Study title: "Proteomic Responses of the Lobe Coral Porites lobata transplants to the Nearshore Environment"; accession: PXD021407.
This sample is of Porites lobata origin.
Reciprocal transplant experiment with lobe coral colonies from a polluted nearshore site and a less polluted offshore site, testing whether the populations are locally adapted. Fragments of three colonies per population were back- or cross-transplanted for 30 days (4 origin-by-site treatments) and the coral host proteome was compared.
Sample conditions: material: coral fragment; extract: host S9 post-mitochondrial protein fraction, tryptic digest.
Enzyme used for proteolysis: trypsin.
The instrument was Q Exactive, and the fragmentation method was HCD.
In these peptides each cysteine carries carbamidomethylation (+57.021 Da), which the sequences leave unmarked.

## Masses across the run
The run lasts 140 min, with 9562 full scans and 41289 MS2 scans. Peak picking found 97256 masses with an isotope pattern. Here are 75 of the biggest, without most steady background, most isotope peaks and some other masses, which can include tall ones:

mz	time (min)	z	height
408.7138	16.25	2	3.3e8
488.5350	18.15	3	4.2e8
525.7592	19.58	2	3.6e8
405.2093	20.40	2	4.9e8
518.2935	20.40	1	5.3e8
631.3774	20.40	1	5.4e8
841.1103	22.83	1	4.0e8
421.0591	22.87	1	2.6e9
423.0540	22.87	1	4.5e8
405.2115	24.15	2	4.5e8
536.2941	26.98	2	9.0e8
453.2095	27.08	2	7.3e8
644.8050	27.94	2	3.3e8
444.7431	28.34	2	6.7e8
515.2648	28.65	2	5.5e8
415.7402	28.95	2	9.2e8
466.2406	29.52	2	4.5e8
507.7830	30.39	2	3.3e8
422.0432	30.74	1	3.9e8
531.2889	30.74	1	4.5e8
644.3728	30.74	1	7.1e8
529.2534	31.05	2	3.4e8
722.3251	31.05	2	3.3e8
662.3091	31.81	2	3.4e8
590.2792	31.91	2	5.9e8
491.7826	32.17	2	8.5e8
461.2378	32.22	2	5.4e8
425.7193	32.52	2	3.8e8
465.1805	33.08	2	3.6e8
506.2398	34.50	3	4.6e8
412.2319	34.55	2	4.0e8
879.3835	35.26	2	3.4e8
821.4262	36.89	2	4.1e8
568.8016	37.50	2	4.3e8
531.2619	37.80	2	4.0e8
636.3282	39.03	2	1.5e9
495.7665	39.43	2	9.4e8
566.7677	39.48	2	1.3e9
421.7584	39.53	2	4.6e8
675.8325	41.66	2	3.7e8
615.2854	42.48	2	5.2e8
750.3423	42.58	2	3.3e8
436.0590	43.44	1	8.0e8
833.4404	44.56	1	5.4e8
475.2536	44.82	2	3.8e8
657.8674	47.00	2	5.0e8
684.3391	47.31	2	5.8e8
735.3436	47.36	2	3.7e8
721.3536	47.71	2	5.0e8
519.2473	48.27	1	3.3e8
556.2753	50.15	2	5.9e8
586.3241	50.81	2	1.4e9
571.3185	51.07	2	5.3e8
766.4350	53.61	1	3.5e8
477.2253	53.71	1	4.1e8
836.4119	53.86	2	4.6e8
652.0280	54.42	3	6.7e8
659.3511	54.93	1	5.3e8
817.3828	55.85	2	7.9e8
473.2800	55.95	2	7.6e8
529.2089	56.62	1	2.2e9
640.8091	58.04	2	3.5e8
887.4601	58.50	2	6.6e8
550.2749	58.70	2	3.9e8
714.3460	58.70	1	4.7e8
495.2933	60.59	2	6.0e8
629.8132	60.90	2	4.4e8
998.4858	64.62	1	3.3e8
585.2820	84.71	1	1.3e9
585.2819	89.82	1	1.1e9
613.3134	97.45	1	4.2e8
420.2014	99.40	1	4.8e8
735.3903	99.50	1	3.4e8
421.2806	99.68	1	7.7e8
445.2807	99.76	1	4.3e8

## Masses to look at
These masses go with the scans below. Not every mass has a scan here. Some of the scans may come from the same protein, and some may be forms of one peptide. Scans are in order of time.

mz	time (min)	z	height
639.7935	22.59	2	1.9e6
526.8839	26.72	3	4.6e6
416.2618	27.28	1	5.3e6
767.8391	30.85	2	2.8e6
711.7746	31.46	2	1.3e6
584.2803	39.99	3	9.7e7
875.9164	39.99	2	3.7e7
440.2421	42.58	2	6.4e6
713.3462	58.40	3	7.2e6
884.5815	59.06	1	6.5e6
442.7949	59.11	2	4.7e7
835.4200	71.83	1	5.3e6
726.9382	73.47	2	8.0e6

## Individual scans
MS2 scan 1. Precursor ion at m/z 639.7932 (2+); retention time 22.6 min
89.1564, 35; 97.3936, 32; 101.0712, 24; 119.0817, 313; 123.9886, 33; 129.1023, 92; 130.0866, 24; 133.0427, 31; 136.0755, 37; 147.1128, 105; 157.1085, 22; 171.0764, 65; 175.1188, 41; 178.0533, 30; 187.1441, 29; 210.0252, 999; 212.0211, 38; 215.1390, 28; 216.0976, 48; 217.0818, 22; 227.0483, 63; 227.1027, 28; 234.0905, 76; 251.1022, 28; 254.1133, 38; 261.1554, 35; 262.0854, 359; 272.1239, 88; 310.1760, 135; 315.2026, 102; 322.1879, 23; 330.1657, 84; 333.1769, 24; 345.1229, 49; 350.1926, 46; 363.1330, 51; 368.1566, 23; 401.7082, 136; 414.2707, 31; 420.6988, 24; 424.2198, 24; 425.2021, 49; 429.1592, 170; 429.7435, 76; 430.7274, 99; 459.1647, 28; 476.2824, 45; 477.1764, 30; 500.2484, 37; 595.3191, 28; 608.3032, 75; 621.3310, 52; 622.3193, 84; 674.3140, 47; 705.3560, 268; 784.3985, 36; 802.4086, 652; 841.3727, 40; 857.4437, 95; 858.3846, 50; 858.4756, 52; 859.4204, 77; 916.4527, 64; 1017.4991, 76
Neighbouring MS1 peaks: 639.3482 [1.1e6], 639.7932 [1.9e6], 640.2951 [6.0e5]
Peptide candidates:
* TCTNPPPSYGGK, 0.99
Source protein: Chitin-binding type-2 domain-containing protein (PLOB_00037389, A0ABN8P9A9)
Ions assigned:
147.1128  y1
261.1554  y3
424.2198  y4
608.3032  y6
705.3560  y7
802.4086  y8
401.7082  y8 2+
916.4527  y9
1017.4991  y10
262.0854  b2
363.1330  b3
477.1764  b4
129.1023  y1-H2O
130.0866  y1-NH3
784.3985  y8-H2O
500.2484  y10-H2O 2+
345.1229  b3-H2O
459.1647  b4-H2O
234.0905  a2
133.0427  imm C(cam)
136.0755  imm Y

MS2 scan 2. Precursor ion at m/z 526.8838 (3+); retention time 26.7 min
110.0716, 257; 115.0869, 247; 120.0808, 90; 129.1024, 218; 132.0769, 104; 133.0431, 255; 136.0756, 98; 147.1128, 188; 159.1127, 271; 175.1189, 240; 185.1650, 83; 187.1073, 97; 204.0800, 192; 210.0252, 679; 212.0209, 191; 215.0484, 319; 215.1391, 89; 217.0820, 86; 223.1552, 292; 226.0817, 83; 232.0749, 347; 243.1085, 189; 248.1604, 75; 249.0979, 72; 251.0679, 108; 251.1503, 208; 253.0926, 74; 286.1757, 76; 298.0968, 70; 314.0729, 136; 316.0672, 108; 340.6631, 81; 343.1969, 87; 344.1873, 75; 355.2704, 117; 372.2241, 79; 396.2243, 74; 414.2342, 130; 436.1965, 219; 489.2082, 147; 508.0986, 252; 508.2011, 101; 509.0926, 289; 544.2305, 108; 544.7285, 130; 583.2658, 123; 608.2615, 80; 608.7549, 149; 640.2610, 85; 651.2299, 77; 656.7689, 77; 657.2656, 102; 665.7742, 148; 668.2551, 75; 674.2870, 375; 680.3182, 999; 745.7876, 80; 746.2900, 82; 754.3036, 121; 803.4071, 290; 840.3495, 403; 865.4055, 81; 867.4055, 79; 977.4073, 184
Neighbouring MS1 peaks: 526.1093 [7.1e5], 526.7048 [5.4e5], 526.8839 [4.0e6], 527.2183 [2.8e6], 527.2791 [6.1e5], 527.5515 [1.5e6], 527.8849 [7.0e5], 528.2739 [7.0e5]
Peptide candidates:
* ACNQQHCPFTCR, 0.99
Source protein: Chitin-binding type-2 domain-containing protein (PLOB_00037389, A0ABN8P9A9)
Ions assigned:
175.1189  y1
436.1965  y3
583.2658  y4
680.3182  y5
340.6631  y5 2+
840.3495  y6
977.4073  y7
489.2082  y7 2+
674.2870  y10 2+
754.3036  y11 2+
232.0749  b2
544.2305  y8-H2O 2+
544.7285  y8-NH3 2+
608.2615  y9-H2O 2+
608.7549  y9-NH3 2+
665.7742  y10-NH3 2+
745.7876  y11-NH3 2+
204.0800  a2
243.1085  NQ internal
298.0968  HC internal
110.0716  imm H
120.0808  imm F
133.0431  imm C(cam)
746.2900  y11-NH3 2+ isotope

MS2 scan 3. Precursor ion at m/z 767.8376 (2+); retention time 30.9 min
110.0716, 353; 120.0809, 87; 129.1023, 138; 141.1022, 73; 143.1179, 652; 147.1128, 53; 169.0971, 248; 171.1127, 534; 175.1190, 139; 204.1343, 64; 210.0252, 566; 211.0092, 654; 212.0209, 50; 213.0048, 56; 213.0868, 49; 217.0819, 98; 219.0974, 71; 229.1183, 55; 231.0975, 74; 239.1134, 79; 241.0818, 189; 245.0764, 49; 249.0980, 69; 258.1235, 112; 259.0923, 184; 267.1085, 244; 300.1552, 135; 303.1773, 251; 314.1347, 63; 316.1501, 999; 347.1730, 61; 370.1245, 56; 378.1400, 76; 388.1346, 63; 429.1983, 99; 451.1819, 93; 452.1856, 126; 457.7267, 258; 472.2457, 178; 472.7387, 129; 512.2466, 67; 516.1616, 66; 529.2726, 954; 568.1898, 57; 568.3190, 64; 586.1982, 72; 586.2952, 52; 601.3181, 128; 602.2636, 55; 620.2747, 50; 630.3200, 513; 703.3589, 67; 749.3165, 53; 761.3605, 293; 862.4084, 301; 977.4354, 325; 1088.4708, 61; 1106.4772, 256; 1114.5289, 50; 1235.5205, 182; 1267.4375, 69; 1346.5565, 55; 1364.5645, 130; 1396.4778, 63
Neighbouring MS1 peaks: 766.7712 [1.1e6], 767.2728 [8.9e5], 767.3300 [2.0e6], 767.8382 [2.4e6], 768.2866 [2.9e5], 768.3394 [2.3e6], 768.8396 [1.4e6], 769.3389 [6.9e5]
Peptide candidates:
* AVEEEDTMTPEQR, 0.99
Source protein: MPN domain-containing protein (PLOB_00001985, A0ABN8Q515)
Ions assigned:
175.1190  y1
303.1773  y2
529.2726  y4
630.3200  y5
761.3605  y6
862.4084  y7
977.4354  y8
1106.4772  y9
1235.5205  y10
1364.5645  y11
171.1127  b2
300.1552  b3
429.1983  b4
512.2466  y4-NH3
1088.4708  y9-H2O
1346.5565  y11-H2O
143.1179  a2
217.0819  DT internal
229.1183  VE internal
231.0975  EE-CO internal
241.0818  EE-H2O internal
245.0764  ED internal
259.0923  EE internal
370.1245  EEE-H2O internal
388.1346  EEE internal

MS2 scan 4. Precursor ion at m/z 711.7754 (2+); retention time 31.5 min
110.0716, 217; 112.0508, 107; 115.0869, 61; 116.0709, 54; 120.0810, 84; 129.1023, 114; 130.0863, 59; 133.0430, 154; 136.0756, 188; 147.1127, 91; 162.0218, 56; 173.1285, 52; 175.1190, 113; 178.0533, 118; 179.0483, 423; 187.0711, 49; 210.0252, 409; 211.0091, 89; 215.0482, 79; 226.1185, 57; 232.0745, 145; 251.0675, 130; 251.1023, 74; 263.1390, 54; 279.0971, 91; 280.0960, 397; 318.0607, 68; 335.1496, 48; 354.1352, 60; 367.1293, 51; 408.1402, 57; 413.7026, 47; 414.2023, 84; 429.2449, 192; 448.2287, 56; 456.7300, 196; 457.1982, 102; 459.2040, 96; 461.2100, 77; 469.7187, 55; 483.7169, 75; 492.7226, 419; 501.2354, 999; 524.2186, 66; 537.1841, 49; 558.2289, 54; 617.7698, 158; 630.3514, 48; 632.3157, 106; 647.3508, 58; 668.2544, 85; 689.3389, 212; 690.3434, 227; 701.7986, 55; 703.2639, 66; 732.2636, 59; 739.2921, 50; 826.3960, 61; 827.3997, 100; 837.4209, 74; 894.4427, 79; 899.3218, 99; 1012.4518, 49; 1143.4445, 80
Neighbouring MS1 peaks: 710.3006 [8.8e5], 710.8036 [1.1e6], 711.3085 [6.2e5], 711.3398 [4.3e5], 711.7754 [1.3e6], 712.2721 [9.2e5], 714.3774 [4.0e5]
Compared with scan 2, this peptide measures about 156.09 Da lighter. Recurring here: scan 2's b2. Moved by the same mass: scan 2's y3 to 280.0960 (y2 here), y5 to 524.2186 (y4 here).
Peptide candidates:
* ACNQQHCPFTC, 0.90
Source protein: Chitin-binding type-2 domain-containing protein (PLOB_00037389, A0ABN8P9A9)
Ions assigned:
179.0483  y1
280.0960  y2
524.2186  y4
232.0745  b2
739.2921  b6
899.3218  b7
1143.4445  b9
703.2639  prec-NH3 2+
110.0716  imm H
120.0810  imm F
133.0430  imm C(cam)

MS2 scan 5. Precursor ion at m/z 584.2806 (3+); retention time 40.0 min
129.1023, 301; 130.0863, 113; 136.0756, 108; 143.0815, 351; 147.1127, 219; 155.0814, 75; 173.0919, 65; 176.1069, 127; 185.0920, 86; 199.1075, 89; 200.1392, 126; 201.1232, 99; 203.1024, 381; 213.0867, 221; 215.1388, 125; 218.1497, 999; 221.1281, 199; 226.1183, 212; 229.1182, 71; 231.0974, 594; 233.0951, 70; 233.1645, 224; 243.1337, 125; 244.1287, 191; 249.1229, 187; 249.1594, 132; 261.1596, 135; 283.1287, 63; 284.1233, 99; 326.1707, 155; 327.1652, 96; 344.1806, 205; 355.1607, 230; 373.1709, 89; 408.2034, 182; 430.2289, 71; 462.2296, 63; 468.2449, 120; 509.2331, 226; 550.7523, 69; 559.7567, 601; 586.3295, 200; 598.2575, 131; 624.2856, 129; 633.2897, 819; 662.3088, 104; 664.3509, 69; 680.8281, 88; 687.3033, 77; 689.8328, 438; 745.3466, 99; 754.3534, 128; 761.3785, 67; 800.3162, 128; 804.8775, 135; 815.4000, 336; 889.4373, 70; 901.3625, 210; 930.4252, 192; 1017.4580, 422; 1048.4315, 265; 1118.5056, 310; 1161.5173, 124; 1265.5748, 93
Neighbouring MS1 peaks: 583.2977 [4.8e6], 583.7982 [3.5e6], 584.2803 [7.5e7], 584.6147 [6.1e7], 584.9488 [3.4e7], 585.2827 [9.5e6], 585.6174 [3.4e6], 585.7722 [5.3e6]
Peptide candidates:
* AATELFTTDGGDRPDGK, 0.99
Source protein: VWFA domain-containing protein (PLOB_00012443, A0ABN8NHK5)
Ions assigned:
147.1127  y1
1017.4580  y10
509.2331  y10 2+
1118.5056  y11
559.7567  y11 2+
1265.5748  y12
633.2897  y12 2+
689.8328  y13 2+
754.3534  y14 2+
804.8775  y15 2+
143.0815  b2
244.1287  b3
373.1709  b4
129.1023  y1-H2O
130.0863  y1-NH3
550.7523  y11-H2O 2+
624.2856  y12-H2O 2+
680.8281  y13-H2O 2+
745.3466  y14-H2O 2+
226.1183  b3-H2O
355.1607  b4-H2O
468.2449  b5-H2O
155.0814  AT-H2O internal
173.0919  AT internal
185.0920  PD-CO internal
203.1024  TT internal
213.0867  PD internal
215.1388  EL-CO internal
221.1281  FT-CO internal
231.0974  TE internal
233.1645  LF-CO internal
243.1337  EL internal
249.1229  FT internal
261.1596  LF internal
326.1707  TEL-H2O internal
344.1806  TEL internal

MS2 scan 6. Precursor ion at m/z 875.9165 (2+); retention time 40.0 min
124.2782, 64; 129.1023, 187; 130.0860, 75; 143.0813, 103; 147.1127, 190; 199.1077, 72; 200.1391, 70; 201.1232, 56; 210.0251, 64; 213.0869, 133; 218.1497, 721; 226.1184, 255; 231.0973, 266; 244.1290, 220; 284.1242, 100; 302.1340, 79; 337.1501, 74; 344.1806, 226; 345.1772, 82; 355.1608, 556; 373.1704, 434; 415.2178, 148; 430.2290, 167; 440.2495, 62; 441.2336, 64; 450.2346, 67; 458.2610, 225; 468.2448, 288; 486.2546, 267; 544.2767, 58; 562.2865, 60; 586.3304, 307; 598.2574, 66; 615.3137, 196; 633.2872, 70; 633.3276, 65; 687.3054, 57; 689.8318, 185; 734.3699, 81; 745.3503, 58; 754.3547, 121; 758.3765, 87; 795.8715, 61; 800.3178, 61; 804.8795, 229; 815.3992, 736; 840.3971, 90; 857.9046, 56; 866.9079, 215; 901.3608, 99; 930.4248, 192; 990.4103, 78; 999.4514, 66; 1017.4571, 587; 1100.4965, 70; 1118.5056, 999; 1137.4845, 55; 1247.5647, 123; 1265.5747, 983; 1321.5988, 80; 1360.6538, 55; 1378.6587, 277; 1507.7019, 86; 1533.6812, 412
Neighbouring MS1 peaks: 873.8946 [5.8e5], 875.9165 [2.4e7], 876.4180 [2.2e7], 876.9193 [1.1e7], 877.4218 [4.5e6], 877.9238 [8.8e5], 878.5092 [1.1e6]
The same neutral mass as scan 5, in a different charge state and at about the same time. Recurring here: scan 5's y1, y10, y11, y12, y12 2+, y13 2+, y14 2+ and y15 2+.
Peptide candidates:
* AATELFTTDGGDRPDGK, 0.98
Source protein: VWFA domain-containing protein (PLOB_00012443, A0ABN8NHK5)
Ions assigned:
147.1127  y1
1017.4571  y10
1118.5056  y11
1265.5747  y12
633.2872  y12 2+
1378.6587  y13
689.8318  y13 2+
1507.7019  y14
754.3547  y14 2+
804.8795  y15 2+
840.3971  y16 2+
143.0813  b2
244.1290  b3
373.1704  b4
486.2546  b5
633.3276  b6
734.3699  b7
129.1023  y1-H2O
130.0860  y1-NH3
302.1340  y3-NH3
999.4514  y10-H2O
1100.4965  y11-H2O
1247.5647  y12-H2O
1360.6538  y13-H2O
745.3503  y14-H2O 2+
795.8715  y15-H2O 2+
226.1184  b3-H2O
355.1608  b4-H2O
468.2448  b5-H2O
615.3137  b6-H2O
345.1772  a4
458.2610  a5
866.9079  prec-H2O 2+
213.0869  PD internal
231.0973  TE internal
344.1806  TEL internal
415.2178  ATEL internal

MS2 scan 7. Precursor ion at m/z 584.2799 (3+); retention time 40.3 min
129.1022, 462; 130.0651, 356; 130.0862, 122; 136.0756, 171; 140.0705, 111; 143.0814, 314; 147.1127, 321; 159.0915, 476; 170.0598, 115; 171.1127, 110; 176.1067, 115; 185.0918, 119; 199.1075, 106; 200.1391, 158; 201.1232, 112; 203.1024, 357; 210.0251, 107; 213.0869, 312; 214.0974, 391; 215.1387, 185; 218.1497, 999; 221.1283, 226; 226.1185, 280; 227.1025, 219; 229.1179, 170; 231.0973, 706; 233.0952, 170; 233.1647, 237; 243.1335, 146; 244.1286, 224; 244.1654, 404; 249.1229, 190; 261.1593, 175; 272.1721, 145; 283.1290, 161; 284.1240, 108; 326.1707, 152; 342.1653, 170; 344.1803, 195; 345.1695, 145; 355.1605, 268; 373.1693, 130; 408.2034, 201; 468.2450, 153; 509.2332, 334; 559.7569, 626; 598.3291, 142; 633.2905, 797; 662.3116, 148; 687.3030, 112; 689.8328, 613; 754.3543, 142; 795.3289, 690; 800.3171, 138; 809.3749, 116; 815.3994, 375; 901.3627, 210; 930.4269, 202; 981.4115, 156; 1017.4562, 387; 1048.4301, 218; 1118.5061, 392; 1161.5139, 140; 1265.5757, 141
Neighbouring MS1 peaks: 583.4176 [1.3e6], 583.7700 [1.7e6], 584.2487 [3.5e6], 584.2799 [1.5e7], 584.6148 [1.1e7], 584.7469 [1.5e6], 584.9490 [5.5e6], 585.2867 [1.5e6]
The same neutral mass as scan 6, at another charge and at about the same time. Shared peaks include scan 6's b4, y1, y10, y11, y12, y12 2+, y13 2+ and y14 2+.
Peptide candidates:
* AATELFTTDGGDRPDGK, 0.99
Source protein: VWFA domain-containing protein (PLOB_00012443, A0ABN8NHK5)
Ions assigned:
147.1127  y1
1017.4562  y10
509.2332  y10 2+
1118.5061  y11
559.7569  y11 2+
1265.5757  y12
633.2905  y12 2+
689.8328  y13 2+
754.3543  y14 2+
143.0814  b2
244.1286  b3
373.1693  b4
129.1022  y1-H2O
130.0862  y1-NH3
226.1185  b3-H2O
355.1605  b4-H2O
468.2450  b5-H2O
1161.5139  b12-H2O
326.1707  TEL-H2O internal
344.1803  TEL internal

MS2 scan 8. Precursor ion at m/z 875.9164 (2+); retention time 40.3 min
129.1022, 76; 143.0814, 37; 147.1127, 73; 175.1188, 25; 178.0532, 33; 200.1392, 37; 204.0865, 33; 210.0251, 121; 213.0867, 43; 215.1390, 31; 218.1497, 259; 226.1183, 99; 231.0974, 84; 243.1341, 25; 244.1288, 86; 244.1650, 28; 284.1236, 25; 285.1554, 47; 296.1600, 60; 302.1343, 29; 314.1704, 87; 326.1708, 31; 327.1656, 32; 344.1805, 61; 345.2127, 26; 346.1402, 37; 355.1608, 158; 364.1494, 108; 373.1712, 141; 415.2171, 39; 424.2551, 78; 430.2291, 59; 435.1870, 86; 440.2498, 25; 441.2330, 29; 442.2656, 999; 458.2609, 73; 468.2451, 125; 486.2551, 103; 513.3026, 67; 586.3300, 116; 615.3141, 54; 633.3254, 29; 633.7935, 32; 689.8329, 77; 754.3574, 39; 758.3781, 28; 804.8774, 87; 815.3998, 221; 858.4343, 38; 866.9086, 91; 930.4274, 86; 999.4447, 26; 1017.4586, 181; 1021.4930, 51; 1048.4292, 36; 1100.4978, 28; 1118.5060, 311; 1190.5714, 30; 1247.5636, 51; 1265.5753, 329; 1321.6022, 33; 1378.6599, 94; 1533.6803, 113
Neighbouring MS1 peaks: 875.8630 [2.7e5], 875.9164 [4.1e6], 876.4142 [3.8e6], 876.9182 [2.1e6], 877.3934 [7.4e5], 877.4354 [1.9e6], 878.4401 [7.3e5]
Same precursor as scan 6 and at about the same time. Shared peaks include scan 6's y1, y10, y11, y12, y13, y13 2+, y14 2+ and y15 2+.
Peptide candidates:
* AATELFTTDGGDRPDGK, 0.90
Source protein: VWFA domain-containing protein (PLOB_00012443, A0ABN8NHK5)
Ions assigned:
147.1127  y1
1017.4586  y10
1118.5060  y11
1265.5753  y12
1378.6599  y13
689.8329  y13 2+
754.3574  y14 2+
804.8774  y15 2+
143.0814  b2
244.1288  b3
373.1712  b4
486.2551  b5
633.3254  b6
129.1022  y1-H2O
302.1343  y3-NH3
999.4447  y10-H2O
1100.4978  y11-H2O
1247.5636  y12-H2O
226.1183  b3-H2O
355.1608  b4-H2O
468.2451  b5-H2O
615.3141  b6-H2O
458.2609  a5
866.9086  prec-H2O 2+
326.1708  TEL-H2O internal
344.1805  TEL internal
415.2171  ATEL internal

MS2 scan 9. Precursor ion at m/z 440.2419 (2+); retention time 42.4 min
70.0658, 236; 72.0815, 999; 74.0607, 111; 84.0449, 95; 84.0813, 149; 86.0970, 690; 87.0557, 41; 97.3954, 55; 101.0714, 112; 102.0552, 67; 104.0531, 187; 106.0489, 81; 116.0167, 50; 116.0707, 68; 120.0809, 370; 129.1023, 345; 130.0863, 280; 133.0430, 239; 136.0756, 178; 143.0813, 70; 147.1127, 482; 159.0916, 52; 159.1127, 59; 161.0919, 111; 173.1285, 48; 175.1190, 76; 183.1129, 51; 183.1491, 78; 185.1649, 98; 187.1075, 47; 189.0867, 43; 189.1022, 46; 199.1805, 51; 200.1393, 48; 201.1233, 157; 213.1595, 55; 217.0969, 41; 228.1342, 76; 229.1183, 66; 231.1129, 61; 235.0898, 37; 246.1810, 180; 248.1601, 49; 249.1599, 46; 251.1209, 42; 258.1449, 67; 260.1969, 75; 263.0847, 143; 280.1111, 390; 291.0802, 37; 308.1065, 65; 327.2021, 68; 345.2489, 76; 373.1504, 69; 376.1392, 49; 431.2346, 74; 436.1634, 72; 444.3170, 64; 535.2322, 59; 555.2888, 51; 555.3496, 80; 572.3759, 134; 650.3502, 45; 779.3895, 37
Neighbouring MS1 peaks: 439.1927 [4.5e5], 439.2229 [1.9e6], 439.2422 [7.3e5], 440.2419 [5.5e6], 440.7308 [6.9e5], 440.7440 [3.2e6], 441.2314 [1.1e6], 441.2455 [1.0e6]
Peptide candidates:
* CFQVVVK, 0.98
Source protein: MD-2-related lipid-recognition domain-containing protein (PLOB_00015627, A0ABN8R7W8)
Ions assigned:
147.1127  y1
246.1810  y2
345.2489  y3
444.3170  y4
572.3759  y5
308.1065  b2
436.1634  b3
535.2322  b4
129.1023  y1-H2O
130.0863  y1-NH3
555.3496  y5-NH3
133.0430  a1
280.1111  a2
431.2346  prec-H2O 2+
200.1393  QV-CO internal
228.1342  QV internal
327.2021  QVV internal
72.0815  imm V
84.0449  imm Q-NH3
84.0813  imm K-NH3
101.0714  imm Q
120.0809  imm F

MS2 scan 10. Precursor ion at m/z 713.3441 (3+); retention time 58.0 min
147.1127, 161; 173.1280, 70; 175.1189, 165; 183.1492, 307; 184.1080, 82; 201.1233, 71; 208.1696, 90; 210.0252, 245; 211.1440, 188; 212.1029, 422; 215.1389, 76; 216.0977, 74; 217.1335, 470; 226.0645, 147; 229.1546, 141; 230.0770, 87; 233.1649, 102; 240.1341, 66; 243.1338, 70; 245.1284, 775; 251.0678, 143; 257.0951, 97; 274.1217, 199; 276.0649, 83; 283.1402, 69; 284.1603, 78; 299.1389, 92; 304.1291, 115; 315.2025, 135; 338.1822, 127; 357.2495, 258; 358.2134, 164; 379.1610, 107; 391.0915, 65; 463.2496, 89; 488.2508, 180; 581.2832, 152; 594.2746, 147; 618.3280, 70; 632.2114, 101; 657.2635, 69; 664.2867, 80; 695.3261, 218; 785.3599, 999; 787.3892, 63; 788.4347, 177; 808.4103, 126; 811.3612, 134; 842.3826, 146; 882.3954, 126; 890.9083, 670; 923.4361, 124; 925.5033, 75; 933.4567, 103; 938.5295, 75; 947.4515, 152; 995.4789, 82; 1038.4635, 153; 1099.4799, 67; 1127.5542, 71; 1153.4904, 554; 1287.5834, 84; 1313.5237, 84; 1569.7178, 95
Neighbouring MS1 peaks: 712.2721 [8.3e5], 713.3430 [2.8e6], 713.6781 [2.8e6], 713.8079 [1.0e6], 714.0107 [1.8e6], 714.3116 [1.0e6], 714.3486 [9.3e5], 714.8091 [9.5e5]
Peptide candidates:
* FPLPNPNACSDHGLTCPLK, 0.99
Source protein: MD-2-related lipid-recognition domain-containing protein (PLOB_00015627, A0ABN8R7W8)
Ions assigned:
147.1127  y1
357.2495  y3
618.3280  y5
788.4347  y7
463.2496  y8 2+
1127.5542  y10
1287.5834  y11
1569.7178  y14
785.3599  y14 2+
842.3826  y15 2+
890.9083  y16 2+
594.2746  y16 3+
947.4515  y17 2+
245.1284  b2
358.2134  b3
217.1335  a2
183.1492  PL-CO internal
184.1080  PN-CO internal
211.1440  PL internal
212.1029  PN internal
215.1389  LT internal
283.1402  PNA internal

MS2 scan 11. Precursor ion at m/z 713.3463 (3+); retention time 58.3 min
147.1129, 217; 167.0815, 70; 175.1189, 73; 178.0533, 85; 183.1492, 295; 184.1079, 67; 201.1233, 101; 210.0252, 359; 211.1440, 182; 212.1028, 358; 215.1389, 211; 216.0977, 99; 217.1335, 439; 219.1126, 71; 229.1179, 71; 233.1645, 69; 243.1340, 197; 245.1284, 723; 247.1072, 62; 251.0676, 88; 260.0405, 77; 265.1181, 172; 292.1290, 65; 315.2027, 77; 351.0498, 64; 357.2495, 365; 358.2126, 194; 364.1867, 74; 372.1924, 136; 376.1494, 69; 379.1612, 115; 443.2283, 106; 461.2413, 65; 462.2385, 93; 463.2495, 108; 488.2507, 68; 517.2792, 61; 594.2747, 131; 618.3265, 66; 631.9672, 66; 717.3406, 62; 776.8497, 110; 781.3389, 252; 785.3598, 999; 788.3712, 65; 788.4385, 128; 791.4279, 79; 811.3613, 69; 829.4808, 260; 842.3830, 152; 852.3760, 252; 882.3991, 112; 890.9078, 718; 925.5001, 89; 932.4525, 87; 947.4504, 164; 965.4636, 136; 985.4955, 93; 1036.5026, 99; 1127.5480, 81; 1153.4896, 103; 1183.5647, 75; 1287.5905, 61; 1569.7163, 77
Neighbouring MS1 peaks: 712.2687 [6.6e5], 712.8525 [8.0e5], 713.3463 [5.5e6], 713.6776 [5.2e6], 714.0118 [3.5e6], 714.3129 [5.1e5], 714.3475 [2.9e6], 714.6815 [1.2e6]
Same precursor as scan 10 and at about the same time. Recurring here: scan 10's y10, y11, y14, y14 2+, y15 2+, y16 2+, y16 3+ and y17 2+.
Peptide candidates:
* FPLPNPNACSDHGLTCPLK, 0.99
Source protein: MD-2-related lipid-recognition domain-containing protein (PLOB_00015627, A0ABN8R7W8)
Ions assigned:
147.1129  y1
357.2495  y3
517.2792  y4
618.3265  y5
788.4385  y7
925.5001  y8
463.2495  y8 2+
1127.5480  y10
1287.5905  y11
1569.7163  y14
785.3598  y14 2+
842.3830  y15 2+
890.9078  y16 2+
594.2747  y16 3+
947.4504  y17 2+
631.9672  y17 3+
245.1284  b2
358.2126  b3
776.8497  y14-NH3 2+
217.1335  a2
183.1492  PL-CO internal
184.1079  PN-CO internal
211.1440  PL internal
212.1028  PN internal
215.1389  LT internal

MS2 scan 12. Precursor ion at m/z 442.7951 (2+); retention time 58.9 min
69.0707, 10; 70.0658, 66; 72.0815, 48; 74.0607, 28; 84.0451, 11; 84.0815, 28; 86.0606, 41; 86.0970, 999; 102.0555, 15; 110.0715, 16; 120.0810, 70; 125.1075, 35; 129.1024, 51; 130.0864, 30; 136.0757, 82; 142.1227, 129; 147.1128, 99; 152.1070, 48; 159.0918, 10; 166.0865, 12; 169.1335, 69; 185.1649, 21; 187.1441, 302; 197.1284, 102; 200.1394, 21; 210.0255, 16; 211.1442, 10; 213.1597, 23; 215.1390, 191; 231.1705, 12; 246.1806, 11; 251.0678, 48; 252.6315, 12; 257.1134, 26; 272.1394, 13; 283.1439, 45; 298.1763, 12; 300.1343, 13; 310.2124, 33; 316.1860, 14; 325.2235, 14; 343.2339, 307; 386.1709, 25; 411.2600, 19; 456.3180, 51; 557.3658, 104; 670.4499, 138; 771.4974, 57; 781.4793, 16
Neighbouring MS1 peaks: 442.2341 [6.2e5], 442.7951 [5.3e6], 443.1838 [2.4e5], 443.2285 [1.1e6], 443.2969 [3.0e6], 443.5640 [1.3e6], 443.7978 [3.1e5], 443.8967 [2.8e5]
Peptide candidates:
* LTITLPVK, 0.99
Source protein: MD-2-related lipid-recognition domain-containing protein (PLOB_00015627, A0ABN8R7W8)
Ions assigned:
147.1128  y1
246.1806  y2
343.2339  y3
456.3180  y4
557.3658  y5
670.4499  y6
771.4974  y7
215.1390  b2
129.1024  y1-H2O
130.0864  y1-NH3
325.2235  y3-H2O
197.1284  b2-H2O
310.2124  b3-H2O
411.2600  b4-H2O
187.1441  a2
211.1442  LP internal
298.1763  TIT-H2O internal
316.1860  TIT internal
70.0658  imm P
72.0815  imm V
74.0607  imm T
84.0815  imm K-NH3
86.0970  imm L/I

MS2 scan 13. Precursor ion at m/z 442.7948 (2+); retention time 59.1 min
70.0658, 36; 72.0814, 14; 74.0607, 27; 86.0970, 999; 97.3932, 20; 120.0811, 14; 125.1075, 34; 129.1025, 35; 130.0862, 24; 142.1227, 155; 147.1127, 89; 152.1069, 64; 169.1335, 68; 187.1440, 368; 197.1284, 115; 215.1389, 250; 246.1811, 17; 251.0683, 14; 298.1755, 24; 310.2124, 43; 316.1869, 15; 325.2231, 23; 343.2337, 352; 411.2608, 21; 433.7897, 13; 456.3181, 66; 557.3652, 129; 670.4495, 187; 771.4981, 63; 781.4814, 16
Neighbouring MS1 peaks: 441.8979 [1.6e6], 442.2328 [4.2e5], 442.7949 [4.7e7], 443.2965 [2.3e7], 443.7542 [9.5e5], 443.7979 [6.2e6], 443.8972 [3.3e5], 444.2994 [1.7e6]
The same precursor as scan 12 and at about the same time. The peaks in common include that scan's b2, y1, y2, y3, y4, y5, y6 and y7.
Peptide candidates:
* LTITLPVK, 0.99
Source protein: MD-2-related lipid-recognition domain-containing protein (PLOB_00015627, A0ABN8R7W8)
Ions assigned:
147.1127  y1
246.1811  y2
343.2337  y3
456.3181  y4
557.3652  y5
670.4495  y6
771.4981  y7
215.1389  b2
129.1025  y1-H2O
130.0862  y1-NH3
325.2231  y3-H2O
197.1284  b2-H2O
310.2124  b3-H2O
411.2608  b4-H2O
187.1440  a2
433.7897  prec-H2O 2+
298.1755  TIT-H2O internal
316.1869  TIT internal
70.0658  imm P
72.0814  imm V
74.0607  imm T
86.0970  imm L/I

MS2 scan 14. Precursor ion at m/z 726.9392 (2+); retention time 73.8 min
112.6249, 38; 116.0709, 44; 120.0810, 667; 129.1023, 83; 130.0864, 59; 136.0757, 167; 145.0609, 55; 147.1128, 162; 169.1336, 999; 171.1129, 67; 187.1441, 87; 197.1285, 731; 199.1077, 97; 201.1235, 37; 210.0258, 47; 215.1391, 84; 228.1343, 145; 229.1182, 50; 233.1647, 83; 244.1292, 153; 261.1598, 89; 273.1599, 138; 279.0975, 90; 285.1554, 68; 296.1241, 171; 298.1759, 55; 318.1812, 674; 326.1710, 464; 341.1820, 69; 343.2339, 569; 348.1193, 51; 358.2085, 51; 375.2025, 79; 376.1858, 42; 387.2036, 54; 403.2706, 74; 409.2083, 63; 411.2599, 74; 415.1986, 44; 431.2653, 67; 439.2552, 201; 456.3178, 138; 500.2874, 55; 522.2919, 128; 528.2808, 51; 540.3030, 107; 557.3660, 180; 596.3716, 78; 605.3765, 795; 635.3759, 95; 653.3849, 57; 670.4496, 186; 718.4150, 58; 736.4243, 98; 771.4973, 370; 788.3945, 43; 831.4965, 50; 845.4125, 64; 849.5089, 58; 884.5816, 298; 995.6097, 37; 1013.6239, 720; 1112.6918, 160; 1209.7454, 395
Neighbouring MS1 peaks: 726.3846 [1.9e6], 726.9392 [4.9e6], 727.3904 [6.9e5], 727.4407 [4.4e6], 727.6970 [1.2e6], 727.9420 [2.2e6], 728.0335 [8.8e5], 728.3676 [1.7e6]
Compared with scan 12, this peptide measures about 568.29 Da heavier. Shared peaks include that scan's y1, y3, y4, y5, y6 and y7.
Peptide candidates:
* SGVPVELTITLPVK, 0.99
Source protein: MD-2-related lipid-recognition domain-containing protein (PLOB_00015627, A0ABN8R7W8)
Ions assigned:
147.1128  y1
343.2339  y3
456.3178  y4
557.3660  y5
670.4496  y6
771.4973  y7
884.5816  y8
1013.6239  y9
1112.6918  y10
1209.7454  y11
605.3765  y11 2+
145.0609  b2
244.1292  b3
341.1820  b4
129.1023  y1-H2O
130.0864  y1-NH3
995.6097  y9-H2O
596.3716  y11-H2O 2+
326.1710  PVE internal
411.2599  TLPV internal
439.2552  PVEL internal
540.3030  PVELT internal
653.3849  PVELTI internal

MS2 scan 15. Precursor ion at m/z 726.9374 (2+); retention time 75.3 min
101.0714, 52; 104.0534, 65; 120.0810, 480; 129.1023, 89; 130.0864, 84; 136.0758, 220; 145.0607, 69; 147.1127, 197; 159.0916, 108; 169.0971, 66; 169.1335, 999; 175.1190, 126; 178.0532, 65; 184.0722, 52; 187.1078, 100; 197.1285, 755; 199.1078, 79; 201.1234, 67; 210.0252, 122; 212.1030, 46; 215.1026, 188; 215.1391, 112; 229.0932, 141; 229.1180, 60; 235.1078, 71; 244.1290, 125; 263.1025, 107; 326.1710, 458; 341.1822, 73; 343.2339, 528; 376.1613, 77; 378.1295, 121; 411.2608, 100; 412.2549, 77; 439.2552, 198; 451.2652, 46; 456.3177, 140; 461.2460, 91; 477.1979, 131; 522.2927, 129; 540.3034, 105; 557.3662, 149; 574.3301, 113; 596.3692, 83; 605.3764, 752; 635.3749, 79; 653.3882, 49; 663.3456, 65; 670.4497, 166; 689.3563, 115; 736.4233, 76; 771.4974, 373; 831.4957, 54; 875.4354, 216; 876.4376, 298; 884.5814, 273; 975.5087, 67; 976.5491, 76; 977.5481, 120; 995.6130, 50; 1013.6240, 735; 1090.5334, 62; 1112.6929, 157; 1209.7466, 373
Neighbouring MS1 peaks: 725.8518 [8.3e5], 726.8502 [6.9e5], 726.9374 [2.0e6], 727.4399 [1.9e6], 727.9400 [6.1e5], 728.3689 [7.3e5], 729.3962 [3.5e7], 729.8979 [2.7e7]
The same precursor as scan 14. Shared peaks include that scan's y5, y6, y7, y8, y9, y10, y11 and y11 2+.
Peptide candidates:
* SGVPVELTITLPVK, 0.99
Source protein: MD-2-related lipid-recognition domain-containing protein (PLOB_00015627, A0ABN8R7W8)
Ions assigned:
147.1127  y1
343.2339  y3
456.3177  y4
557.3662  y5
670.4497  y6
771.4974  y7
884.5814  y8
1013.6240  y9
1112.6929  y10
1209.7466  y11
605.3764  y11 2+
145.0607  b2
244.1290  b3
341.1822  b4
129.1023  y1-H2O
130.0864  y1-NH3
995.6130  y9-H2O
596.3692  y11-H2O 2+
326.1710  PVE internal
411.2608  TLPV internal
439.2552  PVEL internal
540.3034  PVELT internal
653.3882  PVELTI internal

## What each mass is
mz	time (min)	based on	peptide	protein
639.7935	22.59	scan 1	TCTNPPPSYGGK	Chitin-binding type-2 domain-containing protein (A0ABN8P9A9)
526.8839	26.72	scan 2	ACNQQHCPFTCR	Chitin-binding type-2 domain-containing protein (A0ABN8P9A9)
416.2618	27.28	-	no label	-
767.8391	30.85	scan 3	AVEEEDTMTPEQR	MPN domain-containing protein (A0ABN8Q515)
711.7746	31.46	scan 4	ACNQQHCPFTC	Chitin-binding type-2 domain-containing protein (A0ABN8P9A9)
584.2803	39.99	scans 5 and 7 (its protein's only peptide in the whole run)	AATELFTTDGGDRPDGK	VWFA domain-containing protein (A0ABN8NHK5) (rests on one peptide)
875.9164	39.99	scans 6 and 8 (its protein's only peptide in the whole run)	AATELFTTDGGDRPDGK	VWFA domain-containing protein (A0ABN8NHK5) (rests on one peptide)
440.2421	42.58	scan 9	CFQVVVK	MD-2-related lipid-recognition domain-containing protein (A0ABN8R7W8)
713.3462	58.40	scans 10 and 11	FPLPNPNACSDHGLTCPLK	MD-2-related lipid-recognition domain-containing protein (A0ABN8R7W8)
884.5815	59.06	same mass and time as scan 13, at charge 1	LTITLPVK	MD-2-related lipid-recognition domain-containing protein (A0ABN8R7W8)
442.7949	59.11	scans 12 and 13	LTITLPVK	MD-2-related lipid-recognition domain-containing protein (A0ABN8R7W8)
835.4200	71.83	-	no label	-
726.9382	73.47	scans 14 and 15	SGVPVELTITLPVK	MD-2-related lipid-recognition domain-containing protein (A0ABN8R7W8)

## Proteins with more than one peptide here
- Scans 1, 2 and 4: 3 peptides of Chitin-binding type-2 domain-containing protein (PLOB_00037389, A0ABN8P9A9). These scans cover residues 757-768 and 779-790 of its 840 residues.
- Scans 9, 10, 11, 12, 13, 14 and 15: 4 peptides of MD-2-related lipid-recognition domain-containing protein (PLOB_00015627, A0ABN8R7W8). These scans cover residues 91-123 and 147-153 of its 644 residues.